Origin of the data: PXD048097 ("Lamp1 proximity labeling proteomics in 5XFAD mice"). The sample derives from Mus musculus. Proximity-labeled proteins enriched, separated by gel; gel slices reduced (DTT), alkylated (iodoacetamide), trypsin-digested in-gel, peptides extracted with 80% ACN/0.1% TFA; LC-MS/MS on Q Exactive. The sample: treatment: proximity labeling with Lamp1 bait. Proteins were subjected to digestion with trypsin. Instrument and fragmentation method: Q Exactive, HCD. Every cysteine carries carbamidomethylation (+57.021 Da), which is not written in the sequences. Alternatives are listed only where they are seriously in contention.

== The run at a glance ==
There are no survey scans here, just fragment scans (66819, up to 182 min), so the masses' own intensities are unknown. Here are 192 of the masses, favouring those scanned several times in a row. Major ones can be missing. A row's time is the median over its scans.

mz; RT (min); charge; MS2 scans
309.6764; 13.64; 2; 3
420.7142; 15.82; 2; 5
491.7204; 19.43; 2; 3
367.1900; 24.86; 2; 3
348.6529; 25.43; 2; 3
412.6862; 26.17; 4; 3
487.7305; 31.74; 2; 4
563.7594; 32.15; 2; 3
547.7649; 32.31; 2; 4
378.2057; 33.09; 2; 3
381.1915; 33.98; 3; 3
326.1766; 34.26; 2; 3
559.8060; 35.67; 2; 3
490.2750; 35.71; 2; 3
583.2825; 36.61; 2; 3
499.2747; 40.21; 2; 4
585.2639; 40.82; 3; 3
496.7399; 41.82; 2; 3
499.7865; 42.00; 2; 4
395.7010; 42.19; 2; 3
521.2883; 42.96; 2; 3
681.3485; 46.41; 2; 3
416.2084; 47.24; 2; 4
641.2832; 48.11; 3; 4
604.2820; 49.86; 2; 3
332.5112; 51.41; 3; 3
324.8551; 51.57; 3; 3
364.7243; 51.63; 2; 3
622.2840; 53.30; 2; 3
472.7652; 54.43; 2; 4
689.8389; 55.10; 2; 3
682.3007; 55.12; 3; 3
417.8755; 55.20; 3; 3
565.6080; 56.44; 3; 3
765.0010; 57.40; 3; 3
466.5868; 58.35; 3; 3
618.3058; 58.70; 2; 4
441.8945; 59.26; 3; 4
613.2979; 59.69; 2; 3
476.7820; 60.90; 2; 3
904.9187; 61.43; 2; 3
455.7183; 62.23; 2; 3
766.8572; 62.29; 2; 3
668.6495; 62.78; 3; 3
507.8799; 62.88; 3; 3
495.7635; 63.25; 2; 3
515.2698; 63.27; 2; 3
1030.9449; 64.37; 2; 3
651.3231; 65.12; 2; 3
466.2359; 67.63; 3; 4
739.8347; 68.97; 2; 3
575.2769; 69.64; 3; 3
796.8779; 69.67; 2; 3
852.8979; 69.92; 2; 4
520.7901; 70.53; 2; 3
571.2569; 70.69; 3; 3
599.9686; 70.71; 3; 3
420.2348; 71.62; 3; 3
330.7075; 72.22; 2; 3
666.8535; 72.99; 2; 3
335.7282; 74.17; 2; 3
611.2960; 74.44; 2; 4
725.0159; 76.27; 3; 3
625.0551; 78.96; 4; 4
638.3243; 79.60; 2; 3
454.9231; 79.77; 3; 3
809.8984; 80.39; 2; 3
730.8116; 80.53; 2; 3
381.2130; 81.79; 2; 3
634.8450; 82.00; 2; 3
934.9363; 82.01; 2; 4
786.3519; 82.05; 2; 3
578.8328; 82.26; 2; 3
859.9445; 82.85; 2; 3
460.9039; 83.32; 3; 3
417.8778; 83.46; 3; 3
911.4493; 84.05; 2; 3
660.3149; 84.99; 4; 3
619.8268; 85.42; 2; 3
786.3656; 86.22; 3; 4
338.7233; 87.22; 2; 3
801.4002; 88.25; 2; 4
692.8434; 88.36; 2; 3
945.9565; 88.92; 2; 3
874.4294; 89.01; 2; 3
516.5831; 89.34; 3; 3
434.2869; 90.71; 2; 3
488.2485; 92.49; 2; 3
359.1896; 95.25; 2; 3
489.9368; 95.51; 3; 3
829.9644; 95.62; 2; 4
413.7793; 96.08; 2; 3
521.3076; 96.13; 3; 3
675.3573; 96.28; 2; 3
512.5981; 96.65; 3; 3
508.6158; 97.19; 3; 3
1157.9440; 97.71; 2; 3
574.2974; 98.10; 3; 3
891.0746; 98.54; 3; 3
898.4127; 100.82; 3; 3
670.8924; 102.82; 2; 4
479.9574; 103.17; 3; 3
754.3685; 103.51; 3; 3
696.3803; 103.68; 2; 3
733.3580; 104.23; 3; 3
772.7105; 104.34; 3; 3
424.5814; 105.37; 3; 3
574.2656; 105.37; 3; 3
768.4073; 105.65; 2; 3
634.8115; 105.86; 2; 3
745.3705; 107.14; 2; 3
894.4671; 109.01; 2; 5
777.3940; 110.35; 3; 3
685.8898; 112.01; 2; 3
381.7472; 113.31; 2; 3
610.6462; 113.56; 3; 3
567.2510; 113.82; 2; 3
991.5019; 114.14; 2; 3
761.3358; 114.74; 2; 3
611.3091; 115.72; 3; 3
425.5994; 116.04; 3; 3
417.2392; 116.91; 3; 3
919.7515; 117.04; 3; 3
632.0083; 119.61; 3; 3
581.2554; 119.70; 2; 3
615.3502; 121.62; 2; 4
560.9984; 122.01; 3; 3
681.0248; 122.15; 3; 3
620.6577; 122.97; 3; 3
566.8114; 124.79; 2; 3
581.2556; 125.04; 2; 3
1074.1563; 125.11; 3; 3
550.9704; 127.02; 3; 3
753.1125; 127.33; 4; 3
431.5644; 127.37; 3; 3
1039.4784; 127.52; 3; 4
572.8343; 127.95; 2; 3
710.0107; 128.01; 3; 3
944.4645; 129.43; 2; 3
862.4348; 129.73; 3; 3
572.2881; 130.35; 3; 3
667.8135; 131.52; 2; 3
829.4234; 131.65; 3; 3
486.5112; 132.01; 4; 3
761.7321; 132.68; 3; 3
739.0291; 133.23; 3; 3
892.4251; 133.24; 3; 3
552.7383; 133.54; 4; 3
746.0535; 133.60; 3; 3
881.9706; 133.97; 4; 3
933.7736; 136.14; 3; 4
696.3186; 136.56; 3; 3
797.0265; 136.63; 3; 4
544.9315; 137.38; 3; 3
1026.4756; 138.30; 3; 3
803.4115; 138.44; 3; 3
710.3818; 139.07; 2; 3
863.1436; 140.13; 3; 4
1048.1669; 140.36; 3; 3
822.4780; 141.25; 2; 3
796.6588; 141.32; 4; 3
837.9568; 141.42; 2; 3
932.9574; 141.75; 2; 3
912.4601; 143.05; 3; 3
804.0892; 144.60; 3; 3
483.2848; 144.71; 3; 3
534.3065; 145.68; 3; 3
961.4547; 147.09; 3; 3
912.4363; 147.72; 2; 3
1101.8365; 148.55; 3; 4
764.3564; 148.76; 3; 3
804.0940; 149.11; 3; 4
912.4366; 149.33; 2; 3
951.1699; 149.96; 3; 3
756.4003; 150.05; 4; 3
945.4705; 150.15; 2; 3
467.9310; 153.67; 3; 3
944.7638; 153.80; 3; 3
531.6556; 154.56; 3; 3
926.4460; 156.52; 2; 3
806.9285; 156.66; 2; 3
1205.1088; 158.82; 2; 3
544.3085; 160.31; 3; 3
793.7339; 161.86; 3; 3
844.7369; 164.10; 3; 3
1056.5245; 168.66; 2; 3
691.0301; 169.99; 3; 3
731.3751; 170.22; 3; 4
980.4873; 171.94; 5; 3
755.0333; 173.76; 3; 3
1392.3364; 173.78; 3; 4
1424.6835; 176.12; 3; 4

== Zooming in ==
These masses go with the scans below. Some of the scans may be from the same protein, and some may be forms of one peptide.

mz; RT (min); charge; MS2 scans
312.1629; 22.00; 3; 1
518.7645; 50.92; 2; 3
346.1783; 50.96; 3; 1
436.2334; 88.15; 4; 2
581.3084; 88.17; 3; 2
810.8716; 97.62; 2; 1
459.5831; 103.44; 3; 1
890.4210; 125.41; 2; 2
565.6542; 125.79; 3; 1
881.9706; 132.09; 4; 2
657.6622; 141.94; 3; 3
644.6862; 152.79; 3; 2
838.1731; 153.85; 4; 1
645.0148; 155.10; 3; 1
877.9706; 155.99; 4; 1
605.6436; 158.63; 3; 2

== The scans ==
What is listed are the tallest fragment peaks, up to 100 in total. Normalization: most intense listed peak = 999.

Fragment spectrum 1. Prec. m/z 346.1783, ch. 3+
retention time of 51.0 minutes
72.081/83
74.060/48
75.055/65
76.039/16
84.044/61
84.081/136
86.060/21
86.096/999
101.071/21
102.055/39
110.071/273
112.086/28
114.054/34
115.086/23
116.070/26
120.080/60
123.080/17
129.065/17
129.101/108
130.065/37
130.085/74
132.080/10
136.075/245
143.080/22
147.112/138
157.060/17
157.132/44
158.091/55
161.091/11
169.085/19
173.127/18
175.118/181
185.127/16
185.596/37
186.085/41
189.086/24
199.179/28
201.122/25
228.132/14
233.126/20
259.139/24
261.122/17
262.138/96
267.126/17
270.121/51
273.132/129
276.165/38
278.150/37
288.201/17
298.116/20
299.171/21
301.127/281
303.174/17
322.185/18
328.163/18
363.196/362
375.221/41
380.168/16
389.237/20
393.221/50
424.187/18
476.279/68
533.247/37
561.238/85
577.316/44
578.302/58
Labelled peaks:
mz,ion
74.06,Imm-T
86.10,Imm-L/I
110.07,Imm-H
112.09,Imm-R-NH3
136.08,Imm-Y
158.09,y1-NH3
161.09,int. ST-CO
173.13,int. IS-CO
175.12,y1
189.09,int. ST
201.12,int. IS
233.13,int. YP-CO
259.14,y2-NH3
261.12,int. YP
273.13,a2
276.17,y2
301.13,b2
363.20,y3
380.17,b3-H2O
424.19,int. YPY
476.28,y4
533.25,a4
561.24,b4
Putative peptide: HYPYISTR 0.99

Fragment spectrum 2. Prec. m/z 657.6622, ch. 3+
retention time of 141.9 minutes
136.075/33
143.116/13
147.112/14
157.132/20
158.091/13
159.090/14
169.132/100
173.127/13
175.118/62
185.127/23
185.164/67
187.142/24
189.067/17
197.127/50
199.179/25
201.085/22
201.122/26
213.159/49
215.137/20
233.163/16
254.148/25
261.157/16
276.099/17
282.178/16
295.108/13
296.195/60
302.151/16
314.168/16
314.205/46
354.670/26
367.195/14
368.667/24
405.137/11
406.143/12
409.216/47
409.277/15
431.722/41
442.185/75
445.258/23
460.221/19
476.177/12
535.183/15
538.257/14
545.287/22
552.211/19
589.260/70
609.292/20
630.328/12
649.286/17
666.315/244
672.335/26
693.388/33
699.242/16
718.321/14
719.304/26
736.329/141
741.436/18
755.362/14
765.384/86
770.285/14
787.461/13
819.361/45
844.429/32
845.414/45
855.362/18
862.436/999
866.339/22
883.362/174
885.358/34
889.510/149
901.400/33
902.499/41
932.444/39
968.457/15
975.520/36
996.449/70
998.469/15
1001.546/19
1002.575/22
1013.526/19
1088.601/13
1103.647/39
Labelled peaks:
mz,ion
157.13,a2
158.09,y1-NH3
169.13,int. PV-CO
175.12,y1
185.13,b2
197.13,int. PV
201.09,int. AE
254.15,int. PVG
276.10,int. M(ox)Q
295.11,int. FM(ox)
409.22,y3
431.72,y8²⁺
460.22,b4
476.18,int. AM(ox)QE
538.26,y4
552.21,int. M(ox)QEF
589.26,b5
609.29,y5
649.29,y6-NH3
666.32,y6
672.34,b6-CH4SO
718.32,b6-H2O
719.30,b6-NH3
736.33,b6
765.38,y7
819.36,b7-CH4SO
844.43,y8-H2O
845.41,y8-NH3
855.36,a7
862.44,y8
866.34,b7-NH3
883.36,b7
932.44,b8-CH4SO
968.46,a8
975.52,y9
996.45,b8
1088.60,y10
Putative peptide: LAM(ox)QEFM(ox)ILPVGAESFR 0.99

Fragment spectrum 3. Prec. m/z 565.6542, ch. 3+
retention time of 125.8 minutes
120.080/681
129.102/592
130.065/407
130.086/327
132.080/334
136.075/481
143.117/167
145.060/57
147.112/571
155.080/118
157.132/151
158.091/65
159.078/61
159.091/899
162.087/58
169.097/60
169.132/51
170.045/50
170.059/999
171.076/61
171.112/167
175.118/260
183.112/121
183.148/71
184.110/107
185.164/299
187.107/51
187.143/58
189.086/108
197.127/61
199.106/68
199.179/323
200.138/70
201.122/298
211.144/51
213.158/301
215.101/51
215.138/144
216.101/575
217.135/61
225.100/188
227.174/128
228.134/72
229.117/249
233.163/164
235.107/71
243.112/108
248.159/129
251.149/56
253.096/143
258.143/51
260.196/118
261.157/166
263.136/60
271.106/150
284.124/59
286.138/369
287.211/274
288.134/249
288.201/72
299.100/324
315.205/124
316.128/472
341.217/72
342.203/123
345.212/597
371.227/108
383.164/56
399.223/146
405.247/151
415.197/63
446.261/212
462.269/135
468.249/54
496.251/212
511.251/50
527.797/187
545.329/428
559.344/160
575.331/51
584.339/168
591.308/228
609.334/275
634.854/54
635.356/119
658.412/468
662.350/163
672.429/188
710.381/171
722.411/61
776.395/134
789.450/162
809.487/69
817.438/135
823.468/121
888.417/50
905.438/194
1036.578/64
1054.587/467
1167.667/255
Labelled peaks:
mz,ion
129.10,y1-H2O
130.09,y1-NH3
147.11,y1
159.09,Imm-W
248.16,y2
258.14,int. IGS
288.13,a2
316.13,b2
342.20,int. EVL
345.21,y3
371.23,int. LIGS
383.16,int. GSTH
405.25,y7²⁺
415.20,b3
446.26,y4
527.80,y10²⁺
559.34,y5
575.33,y11-H2O²⁺
584.34,y11²⁺
672.43,y6
809.49,y7
1036.58,y10-H2O
1054.59,y10
1167.67,y11
Putative peptide: WEVLIGSTHILTPTK 0.99

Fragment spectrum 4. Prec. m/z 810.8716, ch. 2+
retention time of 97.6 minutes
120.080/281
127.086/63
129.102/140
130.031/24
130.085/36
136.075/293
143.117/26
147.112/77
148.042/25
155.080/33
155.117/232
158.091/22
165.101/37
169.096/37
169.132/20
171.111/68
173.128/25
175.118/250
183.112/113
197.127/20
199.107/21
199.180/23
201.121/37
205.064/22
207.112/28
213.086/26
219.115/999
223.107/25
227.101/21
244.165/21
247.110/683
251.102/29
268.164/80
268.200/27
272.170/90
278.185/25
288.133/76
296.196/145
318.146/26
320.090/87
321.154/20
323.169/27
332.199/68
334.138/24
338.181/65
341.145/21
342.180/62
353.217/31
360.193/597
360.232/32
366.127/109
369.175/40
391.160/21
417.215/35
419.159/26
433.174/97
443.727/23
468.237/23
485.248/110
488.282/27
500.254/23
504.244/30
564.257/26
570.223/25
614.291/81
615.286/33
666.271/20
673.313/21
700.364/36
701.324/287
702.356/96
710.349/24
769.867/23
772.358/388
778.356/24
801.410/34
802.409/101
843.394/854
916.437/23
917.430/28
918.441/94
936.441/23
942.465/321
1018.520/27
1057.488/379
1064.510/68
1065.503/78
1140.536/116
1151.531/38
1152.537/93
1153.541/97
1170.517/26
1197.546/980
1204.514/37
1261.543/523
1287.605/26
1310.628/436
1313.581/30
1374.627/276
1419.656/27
Labelled peaks:
mz,ion
120.08,Imm-F
136.08,Imm-Y
143.12,int. IG-CO
158.09,y1-NH3
171.11,int. IG
175.12,y1
183.11,b2-CH4SO
205.06,int. GM(ox)
219.12,a2
247.11,b2
296.20,b3-CH4SO
318.15,int. IGM(ox)
320.09,int. GM(ox)D
321.15,y2-NH3
332.20,a3
338.18,y2
342.18,b3-H2O
353.22,b4-CH4SO
360.19,b3
417.22,b4
419.16,int. GM(ox)DV
433.17,int. IGM(ox)D
485.25,y3
500.25,b5-CH4SO
614.29,y4
701.32,y5
772.36,y6
843.39,y7
942.47,y8
1057.49,y9
1197.55,y11-CH4SO
1204.51,y10
1261.54,y11
1310.63,y12-CH4SO
1374.63,y12
Putative peptide: M(ox)VIGM(ox)DVAASEFYR 0.99

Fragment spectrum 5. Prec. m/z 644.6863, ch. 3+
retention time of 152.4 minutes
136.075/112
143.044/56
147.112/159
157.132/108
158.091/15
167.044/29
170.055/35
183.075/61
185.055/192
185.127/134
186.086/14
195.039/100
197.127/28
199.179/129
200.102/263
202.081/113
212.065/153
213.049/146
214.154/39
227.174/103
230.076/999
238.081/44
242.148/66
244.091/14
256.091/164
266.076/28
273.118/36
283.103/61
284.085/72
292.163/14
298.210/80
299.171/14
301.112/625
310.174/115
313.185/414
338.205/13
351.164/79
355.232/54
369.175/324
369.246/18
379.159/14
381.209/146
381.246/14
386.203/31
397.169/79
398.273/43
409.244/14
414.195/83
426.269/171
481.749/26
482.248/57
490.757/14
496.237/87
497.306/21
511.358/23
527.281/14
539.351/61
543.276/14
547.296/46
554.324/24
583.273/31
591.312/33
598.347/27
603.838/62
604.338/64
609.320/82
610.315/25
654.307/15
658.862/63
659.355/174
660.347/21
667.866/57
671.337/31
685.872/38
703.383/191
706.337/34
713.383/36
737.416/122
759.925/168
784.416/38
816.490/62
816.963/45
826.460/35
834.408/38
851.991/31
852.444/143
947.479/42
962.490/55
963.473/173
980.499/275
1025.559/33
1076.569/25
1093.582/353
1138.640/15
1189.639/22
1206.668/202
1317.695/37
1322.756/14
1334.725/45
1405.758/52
Labelled peaks:
mz,ion
136.08,Imm-Y
147.11,y1
157.13,int. AL-CO
158.09,int. NA-CO
185.13,int. AL
186.09,int. NA
199.18,int. LL-CO
200.10,int. AQ
202.08,a2
212.07,b2-H2O
213.05,b2-NH3
214.15,int. QL-CO
227.17,int. LL
230.08,b2
242.15,int. QL
244.09,int. QD
273.12,a3
283.10,b3-H2O
284.09,b3-NH3
292.16,y2-H2O
298.21,int. ALL
299.17,int. NAL
301.11,b3
310.17,y2
313.19,int. LAQ
355.23,int. QLI
369.25,int. ALLA
381.21,y3
386.20,a4
397.17,b4-NH3
414.20,b4
426.27,int. LLAQ
481.75,y8-H2O²⁺
490.76,y8²⁺
496.24,y4
527.28,b5
547.30,y9²⁺
591.31,y5-H2O
603.84,y10²⁺
604.34,y10²⁺ iso1
609.32,y5
658.86,y11-H2O²⁺
659.36,y11-NH3²⁺
667.87,y11²⁺
703.38,y12²⁺
737.42,y6
759.93,y13²⁺
851.99,y15²⁺
852.44,y7
962.49,y8-H2O
963.47,y8-NH3
980.50,y8
1093.58,y9
1189.64,y10-NH3
1206.67,y10
1317.70,y11-NH3
1334.73,y11
1405.76,y12
Putative peptide: DNALLAQLIQDKLDAYK 0.99

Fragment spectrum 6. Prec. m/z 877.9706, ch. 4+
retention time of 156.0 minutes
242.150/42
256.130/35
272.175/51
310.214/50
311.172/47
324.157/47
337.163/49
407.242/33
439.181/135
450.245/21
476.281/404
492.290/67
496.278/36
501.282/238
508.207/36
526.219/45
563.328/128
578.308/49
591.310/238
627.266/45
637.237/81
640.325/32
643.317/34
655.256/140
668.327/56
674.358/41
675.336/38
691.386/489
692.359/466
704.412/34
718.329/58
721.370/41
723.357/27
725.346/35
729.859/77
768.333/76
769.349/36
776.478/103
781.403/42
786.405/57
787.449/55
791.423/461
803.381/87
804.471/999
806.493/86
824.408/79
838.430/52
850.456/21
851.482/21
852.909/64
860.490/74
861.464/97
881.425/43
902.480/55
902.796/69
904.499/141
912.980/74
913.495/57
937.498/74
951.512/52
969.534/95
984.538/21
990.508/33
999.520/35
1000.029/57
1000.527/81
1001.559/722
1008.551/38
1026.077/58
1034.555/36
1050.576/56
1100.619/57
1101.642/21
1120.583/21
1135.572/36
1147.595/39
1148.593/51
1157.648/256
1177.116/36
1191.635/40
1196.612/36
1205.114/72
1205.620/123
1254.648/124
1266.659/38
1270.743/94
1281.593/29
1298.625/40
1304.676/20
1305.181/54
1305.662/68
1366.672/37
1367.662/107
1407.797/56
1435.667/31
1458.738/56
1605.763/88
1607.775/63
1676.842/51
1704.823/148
Labelled peaks:
mz,ion
242.15,int. IQ
310.21,int. VPI
324.16,int. PPE
337.16,int. QHA
407.24,int. HLGV
439.18,int. PPED
450.25,int. IQHA
476.28,y4
492.29,b4
501.28,y9²⁺
563.33,b5
591.31,y5
655.26,int. PPEDSE
674.36,b6-NH3
675.34,y6-NH3
691.39,b6
692.36,y6
704.41,y13²⁺
729.86,b13²⁺
776.48,a7
786.41,b14²⁺
787.45,b7-NH3
791.42,y7
804.47,b7
902.48,y25³⁺
904.50,y8
912.98,y17²⁺
969.53,y18²⁺
984.54,y9-NH3
1001.56,y9
1026.08,y19²⁺
1100.62,y10
1157.65,y11
1191.64,y22²⁺
1196.61,b22-NH3²⁺
1205.11,b22²⁺
1205.62,b22²⁺ iso1
1254.65,b23²⁺
1270.74,y12
1304.68,y24²⁺
1305.18,y24²⁺ iso1
1407.80,y13
1458.74,b13
Putative peptide: LIQHAQIPPEDSEIITNMAHLGVPIVTDSTLR 0.99

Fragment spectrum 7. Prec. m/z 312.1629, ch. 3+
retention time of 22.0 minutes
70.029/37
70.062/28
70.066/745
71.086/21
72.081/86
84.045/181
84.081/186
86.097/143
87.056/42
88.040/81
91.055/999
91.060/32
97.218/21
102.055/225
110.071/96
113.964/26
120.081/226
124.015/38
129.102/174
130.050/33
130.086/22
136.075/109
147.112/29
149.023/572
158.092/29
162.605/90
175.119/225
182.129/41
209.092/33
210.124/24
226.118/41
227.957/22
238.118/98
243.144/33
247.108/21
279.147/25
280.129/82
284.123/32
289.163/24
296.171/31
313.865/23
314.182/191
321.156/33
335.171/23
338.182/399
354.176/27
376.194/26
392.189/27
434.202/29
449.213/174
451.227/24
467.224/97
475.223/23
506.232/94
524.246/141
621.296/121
Labelled peaks:
mz,ion
70.07,Imm-P
84.05,Imm-E-H2O
84.08,Imm-K-NH3
87.06,a1
102.06,Imm-E
136.08,Imm-Y
158.09,y1-NH3
175.12,y1
226.12,b2-NH3
243.14,b2
284.12,int. PGE
296.17,b3-H2O
314.18,b3
321.16,y2-NH3
338.18,y2
449.21,y3-H2O
451.23,b5-NH3
467.22,y3
506.23,y4-H2O
524.25,y4
621.30,y5
Putative peptide: NKAPGEYR 0.99

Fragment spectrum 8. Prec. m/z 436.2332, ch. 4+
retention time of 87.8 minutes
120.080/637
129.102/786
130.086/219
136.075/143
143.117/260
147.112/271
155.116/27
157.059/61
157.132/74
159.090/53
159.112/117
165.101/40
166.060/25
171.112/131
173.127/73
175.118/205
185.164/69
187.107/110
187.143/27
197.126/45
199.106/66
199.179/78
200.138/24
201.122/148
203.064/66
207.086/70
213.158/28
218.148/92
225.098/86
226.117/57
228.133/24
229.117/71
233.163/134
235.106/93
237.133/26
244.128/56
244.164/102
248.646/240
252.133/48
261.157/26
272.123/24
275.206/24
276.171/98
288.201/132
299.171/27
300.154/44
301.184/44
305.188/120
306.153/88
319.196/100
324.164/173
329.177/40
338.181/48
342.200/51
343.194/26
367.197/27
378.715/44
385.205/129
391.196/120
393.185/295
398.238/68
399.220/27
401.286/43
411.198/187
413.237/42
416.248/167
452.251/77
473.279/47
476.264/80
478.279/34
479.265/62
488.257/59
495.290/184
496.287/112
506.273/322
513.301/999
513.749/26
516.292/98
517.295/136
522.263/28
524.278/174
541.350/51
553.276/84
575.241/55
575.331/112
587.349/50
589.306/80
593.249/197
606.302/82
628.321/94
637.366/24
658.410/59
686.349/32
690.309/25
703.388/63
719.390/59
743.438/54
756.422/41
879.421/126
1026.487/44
Labelled peaks:
mz,ion
120.08,Imm-F
129.10,y1-H2O
130.09,y1-NH3
147.11,y1
159.11,a2
171.11,int. PT-CO
187.11,b2
199.11,int. PT
200.14,y2-H2O
201.12,y2-NH3
203.06,int. SD
207.09,int. HS-H2O
218.15,y2
225.10,int. HS
237.13,int. VH
244.13,int. KD
276.17,int. FK
301.18,y3-H2O
306.15,b3-H2O
319.20,y3
324.16,b3
338.18,int. HSL
367.20,int. PPTA
378.72,y7²⁺
391.20,int. DFK
393.19,b4-H2O
398.24,y4-H2O
399.22,y4-NH3
411.20,b4
416.25,y4
452.25,y8²⁺
495.29,y5-H2O
496.29,a5
506.27,b5-H2O
513.30,y5
524.28,b5
553.28,y10²⁺
606.30,b11-H2O²⁺
628.32,y6
637.37,b6
756.42,y7
Putative peptide: SVHSLISDFKDPPTAK 0.99

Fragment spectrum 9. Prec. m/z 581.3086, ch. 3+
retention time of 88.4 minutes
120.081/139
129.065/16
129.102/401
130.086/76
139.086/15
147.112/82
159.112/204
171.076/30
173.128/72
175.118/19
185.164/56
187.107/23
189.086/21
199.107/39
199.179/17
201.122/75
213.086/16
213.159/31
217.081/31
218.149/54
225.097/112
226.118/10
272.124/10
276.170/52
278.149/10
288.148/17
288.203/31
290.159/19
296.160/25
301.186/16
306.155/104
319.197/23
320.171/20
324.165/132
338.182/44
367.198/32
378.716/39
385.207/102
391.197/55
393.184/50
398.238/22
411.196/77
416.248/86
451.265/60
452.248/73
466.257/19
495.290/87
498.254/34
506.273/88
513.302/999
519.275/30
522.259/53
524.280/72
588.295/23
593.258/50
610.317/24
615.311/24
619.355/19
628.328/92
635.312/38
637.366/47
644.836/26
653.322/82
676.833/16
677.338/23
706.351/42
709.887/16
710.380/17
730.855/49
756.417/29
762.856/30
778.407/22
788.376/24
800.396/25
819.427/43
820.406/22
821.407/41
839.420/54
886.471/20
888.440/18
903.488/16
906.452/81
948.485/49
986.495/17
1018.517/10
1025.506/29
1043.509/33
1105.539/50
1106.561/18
The same neutral mass as scan 8, at another charge. Recurring here: scan 8's y2, y3, y4, y5, y6, y7, y7²⁺ and y8²⁺.
Labelled peaks:
mz,ion
120.08,Imm-F
129.10,y1-H2O
130.09,y1-NH3
147.11,y1
159.11,a2
187.11,b2
199.11,int. PT
201.12,y2-NH3
213.09,int. DP
218.15,y2
225.10,int. HS
276.17,int. FK
278.15,int. PPT-H2O
296.16,int. PPT
301.19,y3-H2O
306.16,b3-H2O
319.20,y3
320.17,int. HSL-H2O
324.17,b3
338.18,int. HSL
367.20,int. PPTA
378.72,y7²⁺
391.20,int. DFK
393.18,b4-H2O
398.24,y4-H2O
411.20,b4
416.25,y4
451.27,int. HSLI
452.25,y8²⁺
495.29,y5-H2O
506.27,b5-H2O
513.30,y5
519.28,y14³⁺
524.28,b5
610.32,y6-H2O
615.31,b11²⁺
619.36,b6-H2O
628.33,y6
637.37,b6
756.42,y7
778.41,y14²⁺
819.43,y15-NH3²⁺
821.41,b8-H2O
839.42,b8
886.47,y8-NH3
903.49,y8
986.50,b9
1018.52,y9
1105.54,y10
Putative peptide: SVHSLISDFKDPPTAK 0.99

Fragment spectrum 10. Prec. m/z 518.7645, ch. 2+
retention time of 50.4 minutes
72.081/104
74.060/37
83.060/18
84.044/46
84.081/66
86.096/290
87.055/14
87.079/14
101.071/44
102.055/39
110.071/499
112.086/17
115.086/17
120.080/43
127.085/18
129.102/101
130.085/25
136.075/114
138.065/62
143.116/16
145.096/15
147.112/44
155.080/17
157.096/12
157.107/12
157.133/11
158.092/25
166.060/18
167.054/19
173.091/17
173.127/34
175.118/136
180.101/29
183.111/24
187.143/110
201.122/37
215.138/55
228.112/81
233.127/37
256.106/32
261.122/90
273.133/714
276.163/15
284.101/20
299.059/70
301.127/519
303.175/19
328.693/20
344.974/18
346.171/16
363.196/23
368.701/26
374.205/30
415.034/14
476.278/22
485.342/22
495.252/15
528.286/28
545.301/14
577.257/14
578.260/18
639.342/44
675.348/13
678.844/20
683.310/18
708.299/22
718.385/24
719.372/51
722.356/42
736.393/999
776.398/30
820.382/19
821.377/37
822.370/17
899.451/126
Same neutral mass as scan 1, in a different charge state. Recurring here: that scan's b2, y1, y2, y3 and y4.
Labelled peaks:
mz,ion
74.06,Imm-T
86.10,Imm-L/I
110.07,Imm-H
112.09,Imm-R-NH3
136.08,Imm-Y
157.11,y1-H2O
158.09,y1-NH3
173.13,int. IS-CO
175.12,y1
183.11,int. IS-H2O
201.12,int. IS
233.13,int. YP-CO
261.12,int. YP
273.13,a2
276.16,y2
301.13,b2
346.17,y3-NH3
363.20,y3
368.70,y6²⁺
374.21,int. PYI
476.28,y4
639.34,y5
718.39,y6-H2O
719.37,y6-NH3
736.39,y6
899.45,y7
Putative peptide: HYPYISTR 0.99

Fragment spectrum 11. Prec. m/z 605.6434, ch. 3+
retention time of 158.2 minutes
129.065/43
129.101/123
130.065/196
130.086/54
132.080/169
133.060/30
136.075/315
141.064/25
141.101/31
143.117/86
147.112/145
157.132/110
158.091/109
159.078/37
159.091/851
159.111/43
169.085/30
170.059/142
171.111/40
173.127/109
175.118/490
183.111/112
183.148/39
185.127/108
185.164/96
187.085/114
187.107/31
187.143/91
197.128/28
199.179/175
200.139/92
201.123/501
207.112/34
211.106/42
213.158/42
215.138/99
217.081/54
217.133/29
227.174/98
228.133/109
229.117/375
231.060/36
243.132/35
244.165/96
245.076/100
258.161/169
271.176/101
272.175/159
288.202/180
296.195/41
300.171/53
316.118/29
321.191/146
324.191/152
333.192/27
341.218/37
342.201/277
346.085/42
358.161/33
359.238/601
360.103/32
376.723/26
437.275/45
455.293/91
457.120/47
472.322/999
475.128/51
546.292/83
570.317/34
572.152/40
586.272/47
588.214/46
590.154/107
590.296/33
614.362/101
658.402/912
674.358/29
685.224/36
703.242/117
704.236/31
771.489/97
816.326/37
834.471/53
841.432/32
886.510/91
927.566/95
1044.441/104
Labelled peaks:
mz,ion
157.13,int. IA-CO
158.09,y1-NH3
159.09,Imm-W
175.12,y1
185.13,int. IA
185.16,int. VL-CO
199.18,int. LL-CO
201.12,a2
211.11,b2-H2O
213.16,int. VL
217.08,int. DE-CO
227.17,int. LL
229.12,b2
231.06,int. DD
245.08,int. DE
271.18,y2-NH3
272.18,int. LW-CO
288.20,y2
300.17,int. LW
321.19,y5-NH3²⁺
324.19,b3-H2O
342.20,b3
346.09,int. DDD
358.16,int. LDE
359.24,y3
360.10,int. DED
437.28,b4-H2O
472.32,y4
475.13,int. DEDD
570.32,b5
658.40,y5
771.49,y6
886.51,y7
1044.44,b9
Putative peptide: EVLLDEDDDLWIALR 0.99

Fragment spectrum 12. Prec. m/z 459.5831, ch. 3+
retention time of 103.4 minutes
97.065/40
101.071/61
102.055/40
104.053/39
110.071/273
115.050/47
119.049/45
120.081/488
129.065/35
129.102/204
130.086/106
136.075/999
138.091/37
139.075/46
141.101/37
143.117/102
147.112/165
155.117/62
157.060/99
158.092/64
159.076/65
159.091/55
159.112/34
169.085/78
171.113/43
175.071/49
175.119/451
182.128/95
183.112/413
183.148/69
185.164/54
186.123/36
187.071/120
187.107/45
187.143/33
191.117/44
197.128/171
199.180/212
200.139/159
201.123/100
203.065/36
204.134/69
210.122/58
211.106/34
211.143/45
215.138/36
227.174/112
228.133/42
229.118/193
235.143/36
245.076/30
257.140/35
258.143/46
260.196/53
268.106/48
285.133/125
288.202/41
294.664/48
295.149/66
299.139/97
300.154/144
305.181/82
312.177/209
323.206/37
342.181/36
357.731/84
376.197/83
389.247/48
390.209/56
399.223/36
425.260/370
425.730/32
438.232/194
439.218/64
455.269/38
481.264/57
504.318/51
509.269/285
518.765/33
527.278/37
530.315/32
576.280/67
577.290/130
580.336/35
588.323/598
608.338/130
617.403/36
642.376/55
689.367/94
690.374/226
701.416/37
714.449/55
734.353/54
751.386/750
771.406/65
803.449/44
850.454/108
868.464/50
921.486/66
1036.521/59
Labelled peaks:
mz,ion
101.07,a1
110.07,Imm-H
136.08,Imm-Y
143.12,int. AV-CO
158.09,y1-NH3
159.08,int. DA-CO
171.11,int. AV
175.12,y1
187.07,int. DA
200.14,a2
201.12,int. LD-CO
210.12,b2-H2O
211.11,b2-NH3
228.13,b2
229.12,int. LD
294.66,y4²⁺
295.15,y2-NH3
300.15,int. LDA
312.18,y2
323.21,b3-H2O
376.20,y5²⁺
399.22,int. VLDA
425.26,y3
425.73,y6²⁺
438.23,b4-H2O
439.22,b4-NH3
509.27,b5-H2O
518.77,y8²⁺
527.28,b5
588.32,y4
608.34,b6-H2O
734.35,y5-NH3
751.39,y5
771.41,b7-H2O
850.45,y6
921.49,y7
1036.52,y8
Putative peptide: QVLDAVYYLHR 0.99

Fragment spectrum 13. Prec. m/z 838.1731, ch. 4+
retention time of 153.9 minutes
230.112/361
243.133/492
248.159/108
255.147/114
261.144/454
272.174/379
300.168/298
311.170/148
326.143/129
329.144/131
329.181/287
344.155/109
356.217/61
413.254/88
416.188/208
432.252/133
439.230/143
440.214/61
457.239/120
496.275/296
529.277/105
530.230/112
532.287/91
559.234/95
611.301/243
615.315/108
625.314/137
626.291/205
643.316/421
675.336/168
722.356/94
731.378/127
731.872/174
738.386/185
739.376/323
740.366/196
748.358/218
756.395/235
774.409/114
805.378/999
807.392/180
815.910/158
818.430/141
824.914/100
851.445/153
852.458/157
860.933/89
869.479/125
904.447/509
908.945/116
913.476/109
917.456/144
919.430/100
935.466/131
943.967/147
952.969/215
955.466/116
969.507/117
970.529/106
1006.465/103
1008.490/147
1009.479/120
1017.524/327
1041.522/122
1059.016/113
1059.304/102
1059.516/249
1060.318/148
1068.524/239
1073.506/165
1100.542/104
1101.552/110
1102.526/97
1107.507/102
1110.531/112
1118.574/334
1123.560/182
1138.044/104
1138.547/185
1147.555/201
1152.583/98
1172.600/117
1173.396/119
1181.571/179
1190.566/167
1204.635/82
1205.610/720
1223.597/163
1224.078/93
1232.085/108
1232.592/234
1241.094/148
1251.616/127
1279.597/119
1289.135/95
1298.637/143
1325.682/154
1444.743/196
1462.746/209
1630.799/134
Labelled peaks:
mz,ion
230.11,int. TQ
248.16,y2
272.17,int. WL-CO
300.17,int. WL
311.17,b3-H2O
326.14,int. NTQ-H2O
329.18,b3
344.16,int. NTQ
413.25,int. WLL
416.19,int. TQW
439.23,b4-H2O
440.21,b4-NH3
457.24,b4
496.28,y4
529.28,int. TQWL
530.23,int. NTQW
611.30,y5
615.32,y10-H2O²⁺
625.31,b5-H2O
626.29,b5-NH3
643.32,b5
731.87,y12²⁺
738.39,b6-H2O
739.38,b6-NH3
748.36,y6
756.40,b6
815.91,y13-H2O²⁺
824.91,y13²⁺
851.45,y14-H2O²⁺
852.46,b7-NH3
869.48,b7
908.95,y15-NH3²⁺
917.46,y15²⁺
943.97,y16-H2O²⁺
952.97,y16²⁺
970.53,b8
1008.49,y17-H2O²⁺
1041.52,y27³⁺
1059.02,y18-H2O²⁺
1059.52,y18-NH3²⁺
1068.52,b28³⁺
1102.53,b20²⁺
1138.04,y20-H2O²⁺
1138.55,y20-NH3²⁺
1181.57,y21-H2O²⁺
1190.57,y21²⁺
1232.09,y22-H2O²⁺
1232.59,y22-NH3²⁺
1241.09,y22²⁺
1289.14,y23-NH3²⁺
1444.74,y12-H2O
1462.75,y12
1630.80,b15
Putative peptide: INTQWLLTSGTTEANAWKSTLVWHDTFTK 0.75

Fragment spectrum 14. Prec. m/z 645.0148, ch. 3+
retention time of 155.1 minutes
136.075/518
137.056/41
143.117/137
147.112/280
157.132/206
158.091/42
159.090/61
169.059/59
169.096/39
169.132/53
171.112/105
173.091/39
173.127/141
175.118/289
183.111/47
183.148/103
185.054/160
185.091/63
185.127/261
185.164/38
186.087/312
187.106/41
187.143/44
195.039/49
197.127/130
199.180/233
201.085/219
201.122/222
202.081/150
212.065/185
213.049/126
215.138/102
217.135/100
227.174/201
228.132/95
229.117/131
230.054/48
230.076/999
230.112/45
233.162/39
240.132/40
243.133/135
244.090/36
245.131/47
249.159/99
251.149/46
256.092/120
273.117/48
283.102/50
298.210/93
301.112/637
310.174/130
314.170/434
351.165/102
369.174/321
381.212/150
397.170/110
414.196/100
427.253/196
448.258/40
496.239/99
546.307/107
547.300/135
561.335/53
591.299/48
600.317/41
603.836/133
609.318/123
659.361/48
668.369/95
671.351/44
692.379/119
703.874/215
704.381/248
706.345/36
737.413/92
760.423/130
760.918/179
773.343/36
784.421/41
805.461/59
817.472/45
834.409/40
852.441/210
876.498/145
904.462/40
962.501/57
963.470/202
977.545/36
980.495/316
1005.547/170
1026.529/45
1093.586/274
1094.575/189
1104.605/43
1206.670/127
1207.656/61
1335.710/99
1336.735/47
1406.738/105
Against scan 5, this peptide measures about 0.99 Da heavier. Recurring here: scan 5's y5, y6, y7, y8, y9, y9²⁺, y10 and y10²⁺. Shifted by that mass, divided by the ion's charge: that scan's y11 to 1335.71, y11²⁺ to 668.37, y12 to 1406.74, y12²⁺ to 703.87, y13²⁺ to 760.42.
Labelled peaks:
mz,ion
136.08,Imm-Y
147.11,y1
157.13,int. AL-CO
158.09,int. NA-CO
173.09,int. AQ(deam)-CO
185.13,int. AL
186.09,int. NA
199.18,int. LL-CO
201.09,int. AQ(deam)
201.12,int. LD-CO
202.08,a2
212.07,b2-H2O
213.05,b2-NH3
215.14,int. Q(deam)L-CO
227.17,int. LL
229.12,int. LD
230.08,b2
243.13,int. Q(deam)L
244.09,int. QD
273.12,a3
283.10,b3-H2O
298.21,int. ALL
301.11,b3
310.17,y2
314.17,int. LAQ(deam)
381.21,y3
397.17,b4-NH3
414.20,b4
427.25,int. LLAQ(deam)
496.24,y4
547.30,y9²⁺
591.30,y5-H2O
603.84,y10²⁺
609.32,y5
659.36,y11-H2O²⁺
668.37,y11²⁺
703.87,y12²⁺
704.38,y12²⁺ iso1
737.41,y6
760.42,y13²⁺
760.92,y13²⁺ iso1
852.44,y7
962.50,y8-H2O
963.47,y8-NH3
980.50,y8
1093.59,y9
1206.67,y10
1335.71,y11
1406.74,y12
Putative peptide: DNALLAQ(deam)LIQDKLDAYK 0.99

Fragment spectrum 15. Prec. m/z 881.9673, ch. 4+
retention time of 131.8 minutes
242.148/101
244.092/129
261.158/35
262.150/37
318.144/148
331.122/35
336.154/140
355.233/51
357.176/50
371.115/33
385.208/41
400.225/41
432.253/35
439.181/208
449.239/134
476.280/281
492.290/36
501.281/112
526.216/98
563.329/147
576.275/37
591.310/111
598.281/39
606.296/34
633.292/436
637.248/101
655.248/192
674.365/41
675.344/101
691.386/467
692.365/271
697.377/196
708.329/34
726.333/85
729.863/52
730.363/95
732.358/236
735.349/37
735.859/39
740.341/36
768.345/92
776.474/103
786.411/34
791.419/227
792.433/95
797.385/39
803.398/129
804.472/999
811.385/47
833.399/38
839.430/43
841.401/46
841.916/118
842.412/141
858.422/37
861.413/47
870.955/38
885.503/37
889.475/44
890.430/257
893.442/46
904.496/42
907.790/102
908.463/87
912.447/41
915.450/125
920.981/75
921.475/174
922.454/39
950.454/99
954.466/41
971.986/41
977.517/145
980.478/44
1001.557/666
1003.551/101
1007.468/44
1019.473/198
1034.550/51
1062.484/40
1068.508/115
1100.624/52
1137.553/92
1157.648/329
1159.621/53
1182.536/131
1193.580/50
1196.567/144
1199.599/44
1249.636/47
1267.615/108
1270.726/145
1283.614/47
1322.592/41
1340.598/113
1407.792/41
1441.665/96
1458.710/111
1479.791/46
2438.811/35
Against scan 6, this peptide measures about 15.99 Da heavier. Recurring here: scan 6's y7, y8, y9, y9²⁺, y10, y11, y12 and y13. Shifted by that mass, divided by the ion's charge: that scan's y17²⁺ to 920.98, y18²⁺ to 977.52, y25³⁺ to 907.79.
Labelled peaks:
mz,ion
242.15,int. IQ
355.23,b3
439.18,int. PPED
476.28,y4
492.29,b4
501.28,y9²⁺
526.22,int. PPEDS
563.33,b5
591.31,y5
674.37,b6-NH3
691.39,b6
692.37,y6
729.86,b13²⁺
776.47,a7
786.41,b14²⁺
791.42,y7
804.47,b7
904.50,y8
907.79,y25³⁺
920.98,y17²⁺
977.52,y18²⁺
1001.56,y9
1100.62,y10
1157.65,y11
1199.60,y22²⁺
1270.73,y12
1407.79,y13
1458.71,b13
Putative peptide: LIQHAQIPPEDSEIITNM(ox)AHLGVPIVTDSTLR 0.99

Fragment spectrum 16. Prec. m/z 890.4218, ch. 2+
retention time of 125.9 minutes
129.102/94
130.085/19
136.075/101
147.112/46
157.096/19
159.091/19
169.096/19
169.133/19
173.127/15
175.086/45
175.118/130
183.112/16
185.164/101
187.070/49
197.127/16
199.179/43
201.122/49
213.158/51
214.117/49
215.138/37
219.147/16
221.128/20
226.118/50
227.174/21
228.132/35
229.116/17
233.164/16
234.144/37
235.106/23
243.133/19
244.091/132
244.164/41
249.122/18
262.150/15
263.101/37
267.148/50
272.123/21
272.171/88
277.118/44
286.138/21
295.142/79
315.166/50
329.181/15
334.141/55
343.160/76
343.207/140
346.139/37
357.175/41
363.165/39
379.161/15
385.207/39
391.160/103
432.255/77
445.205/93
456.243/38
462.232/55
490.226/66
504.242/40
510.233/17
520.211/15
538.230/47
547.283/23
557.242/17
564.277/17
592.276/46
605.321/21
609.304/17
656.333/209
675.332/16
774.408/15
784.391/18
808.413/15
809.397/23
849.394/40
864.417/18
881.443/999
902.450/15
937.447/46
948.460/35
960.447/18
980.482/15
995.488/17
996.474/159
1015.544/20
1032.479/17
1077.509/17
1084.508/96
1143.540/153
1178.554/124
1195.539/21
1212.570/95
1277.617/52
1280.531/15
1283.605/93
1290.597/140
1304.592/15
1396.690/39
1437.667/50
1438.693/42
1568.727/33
Labelled peaks:
mz,ion
129.10,a2
157.10,b2
169.10,int. AP
175.12,y1
187.07,int. GE
214.12,b3
226.12,int. PQ
235.11,int. FD-CO
244.09,int. GGE
249.12,int. EF-CO
263.10,int. FD
267.15,int. FF-CO
272.17,y2
277.12,int. EF
295.14,int. FF
315.17,a4
334.14,int. GEF
343.16,b4
343.21,y3
391.16,int. GGEF
462.23,a5
490.23,b5
656.33,y6
784.39,y7
864.42,y8-NH3
881.44,y8
996.47,y9
1143.54,y10
1290.60,y11
1304.59,b12-H2O
1437.67,y12
Putative peptide: VGGEFFFDPQPTDAPR 0.99

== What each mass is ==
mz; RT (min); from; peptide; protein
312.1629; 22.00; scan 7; NKAPGEYR; Stxbp1
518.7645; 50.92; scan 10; HYPYISTR; Stxbp1
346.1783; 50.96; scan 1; HYPYISTR; Stxbp1
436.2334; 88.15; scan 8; SVHSLISDFKDPPTAK; Stxbp1
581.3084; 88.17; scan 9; SVHSLISDFKDPPTAK; Stxbp1
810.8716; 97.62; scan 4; M(ox)VIGM(ox)DVAASEFYR; Eno2
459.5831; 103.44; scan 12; QVLDAVYYLHR; Camk1d
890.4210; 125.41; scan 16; VGGEFFFDPQPTDAPR; Oxnad1
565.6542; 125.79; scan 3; WEVLIGSTHILTPTK; a variant or close relative of Stxbp1
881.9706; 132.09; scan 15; LIQHAQIPPEDSEIITNM(ox)AHLGVPIVTDSTLR; Stxbp1
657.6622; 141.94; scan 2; LAM(ox)QEFM(ox)ILPVGAESFR; Eno2
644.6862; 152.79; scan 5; DNALLAQLIQDKLDAYK; Stxbp1
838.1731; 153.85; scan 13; INTQWLLTSGTTEANAWKSTLVWHDTFTK (uncertain); -
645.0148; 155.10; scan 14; DNALLAQ(deam)LIQDKLDAYK; Stxbp1
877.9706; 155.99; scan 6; LIQHAQIPPEDSEIITNMAHLGVPIVTDSTLR; Stxbp1
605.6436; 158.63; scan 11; EVLLDEDDDLWIALR; Stxbp1

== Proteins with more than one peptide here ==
- Scans 1, 3, 5, 6, 7, 8, 9, 10, 11, 14 and 15: 7 peptides of Syntaxin-binding protein 1 (Stxbp1, O08599) or of its close relatives.
- Scans 2 and 4: 2 peptides of Gamma-enolase (Eno2, P17183). These scans cover residues 163-179 and 240-253 of its 434 residues.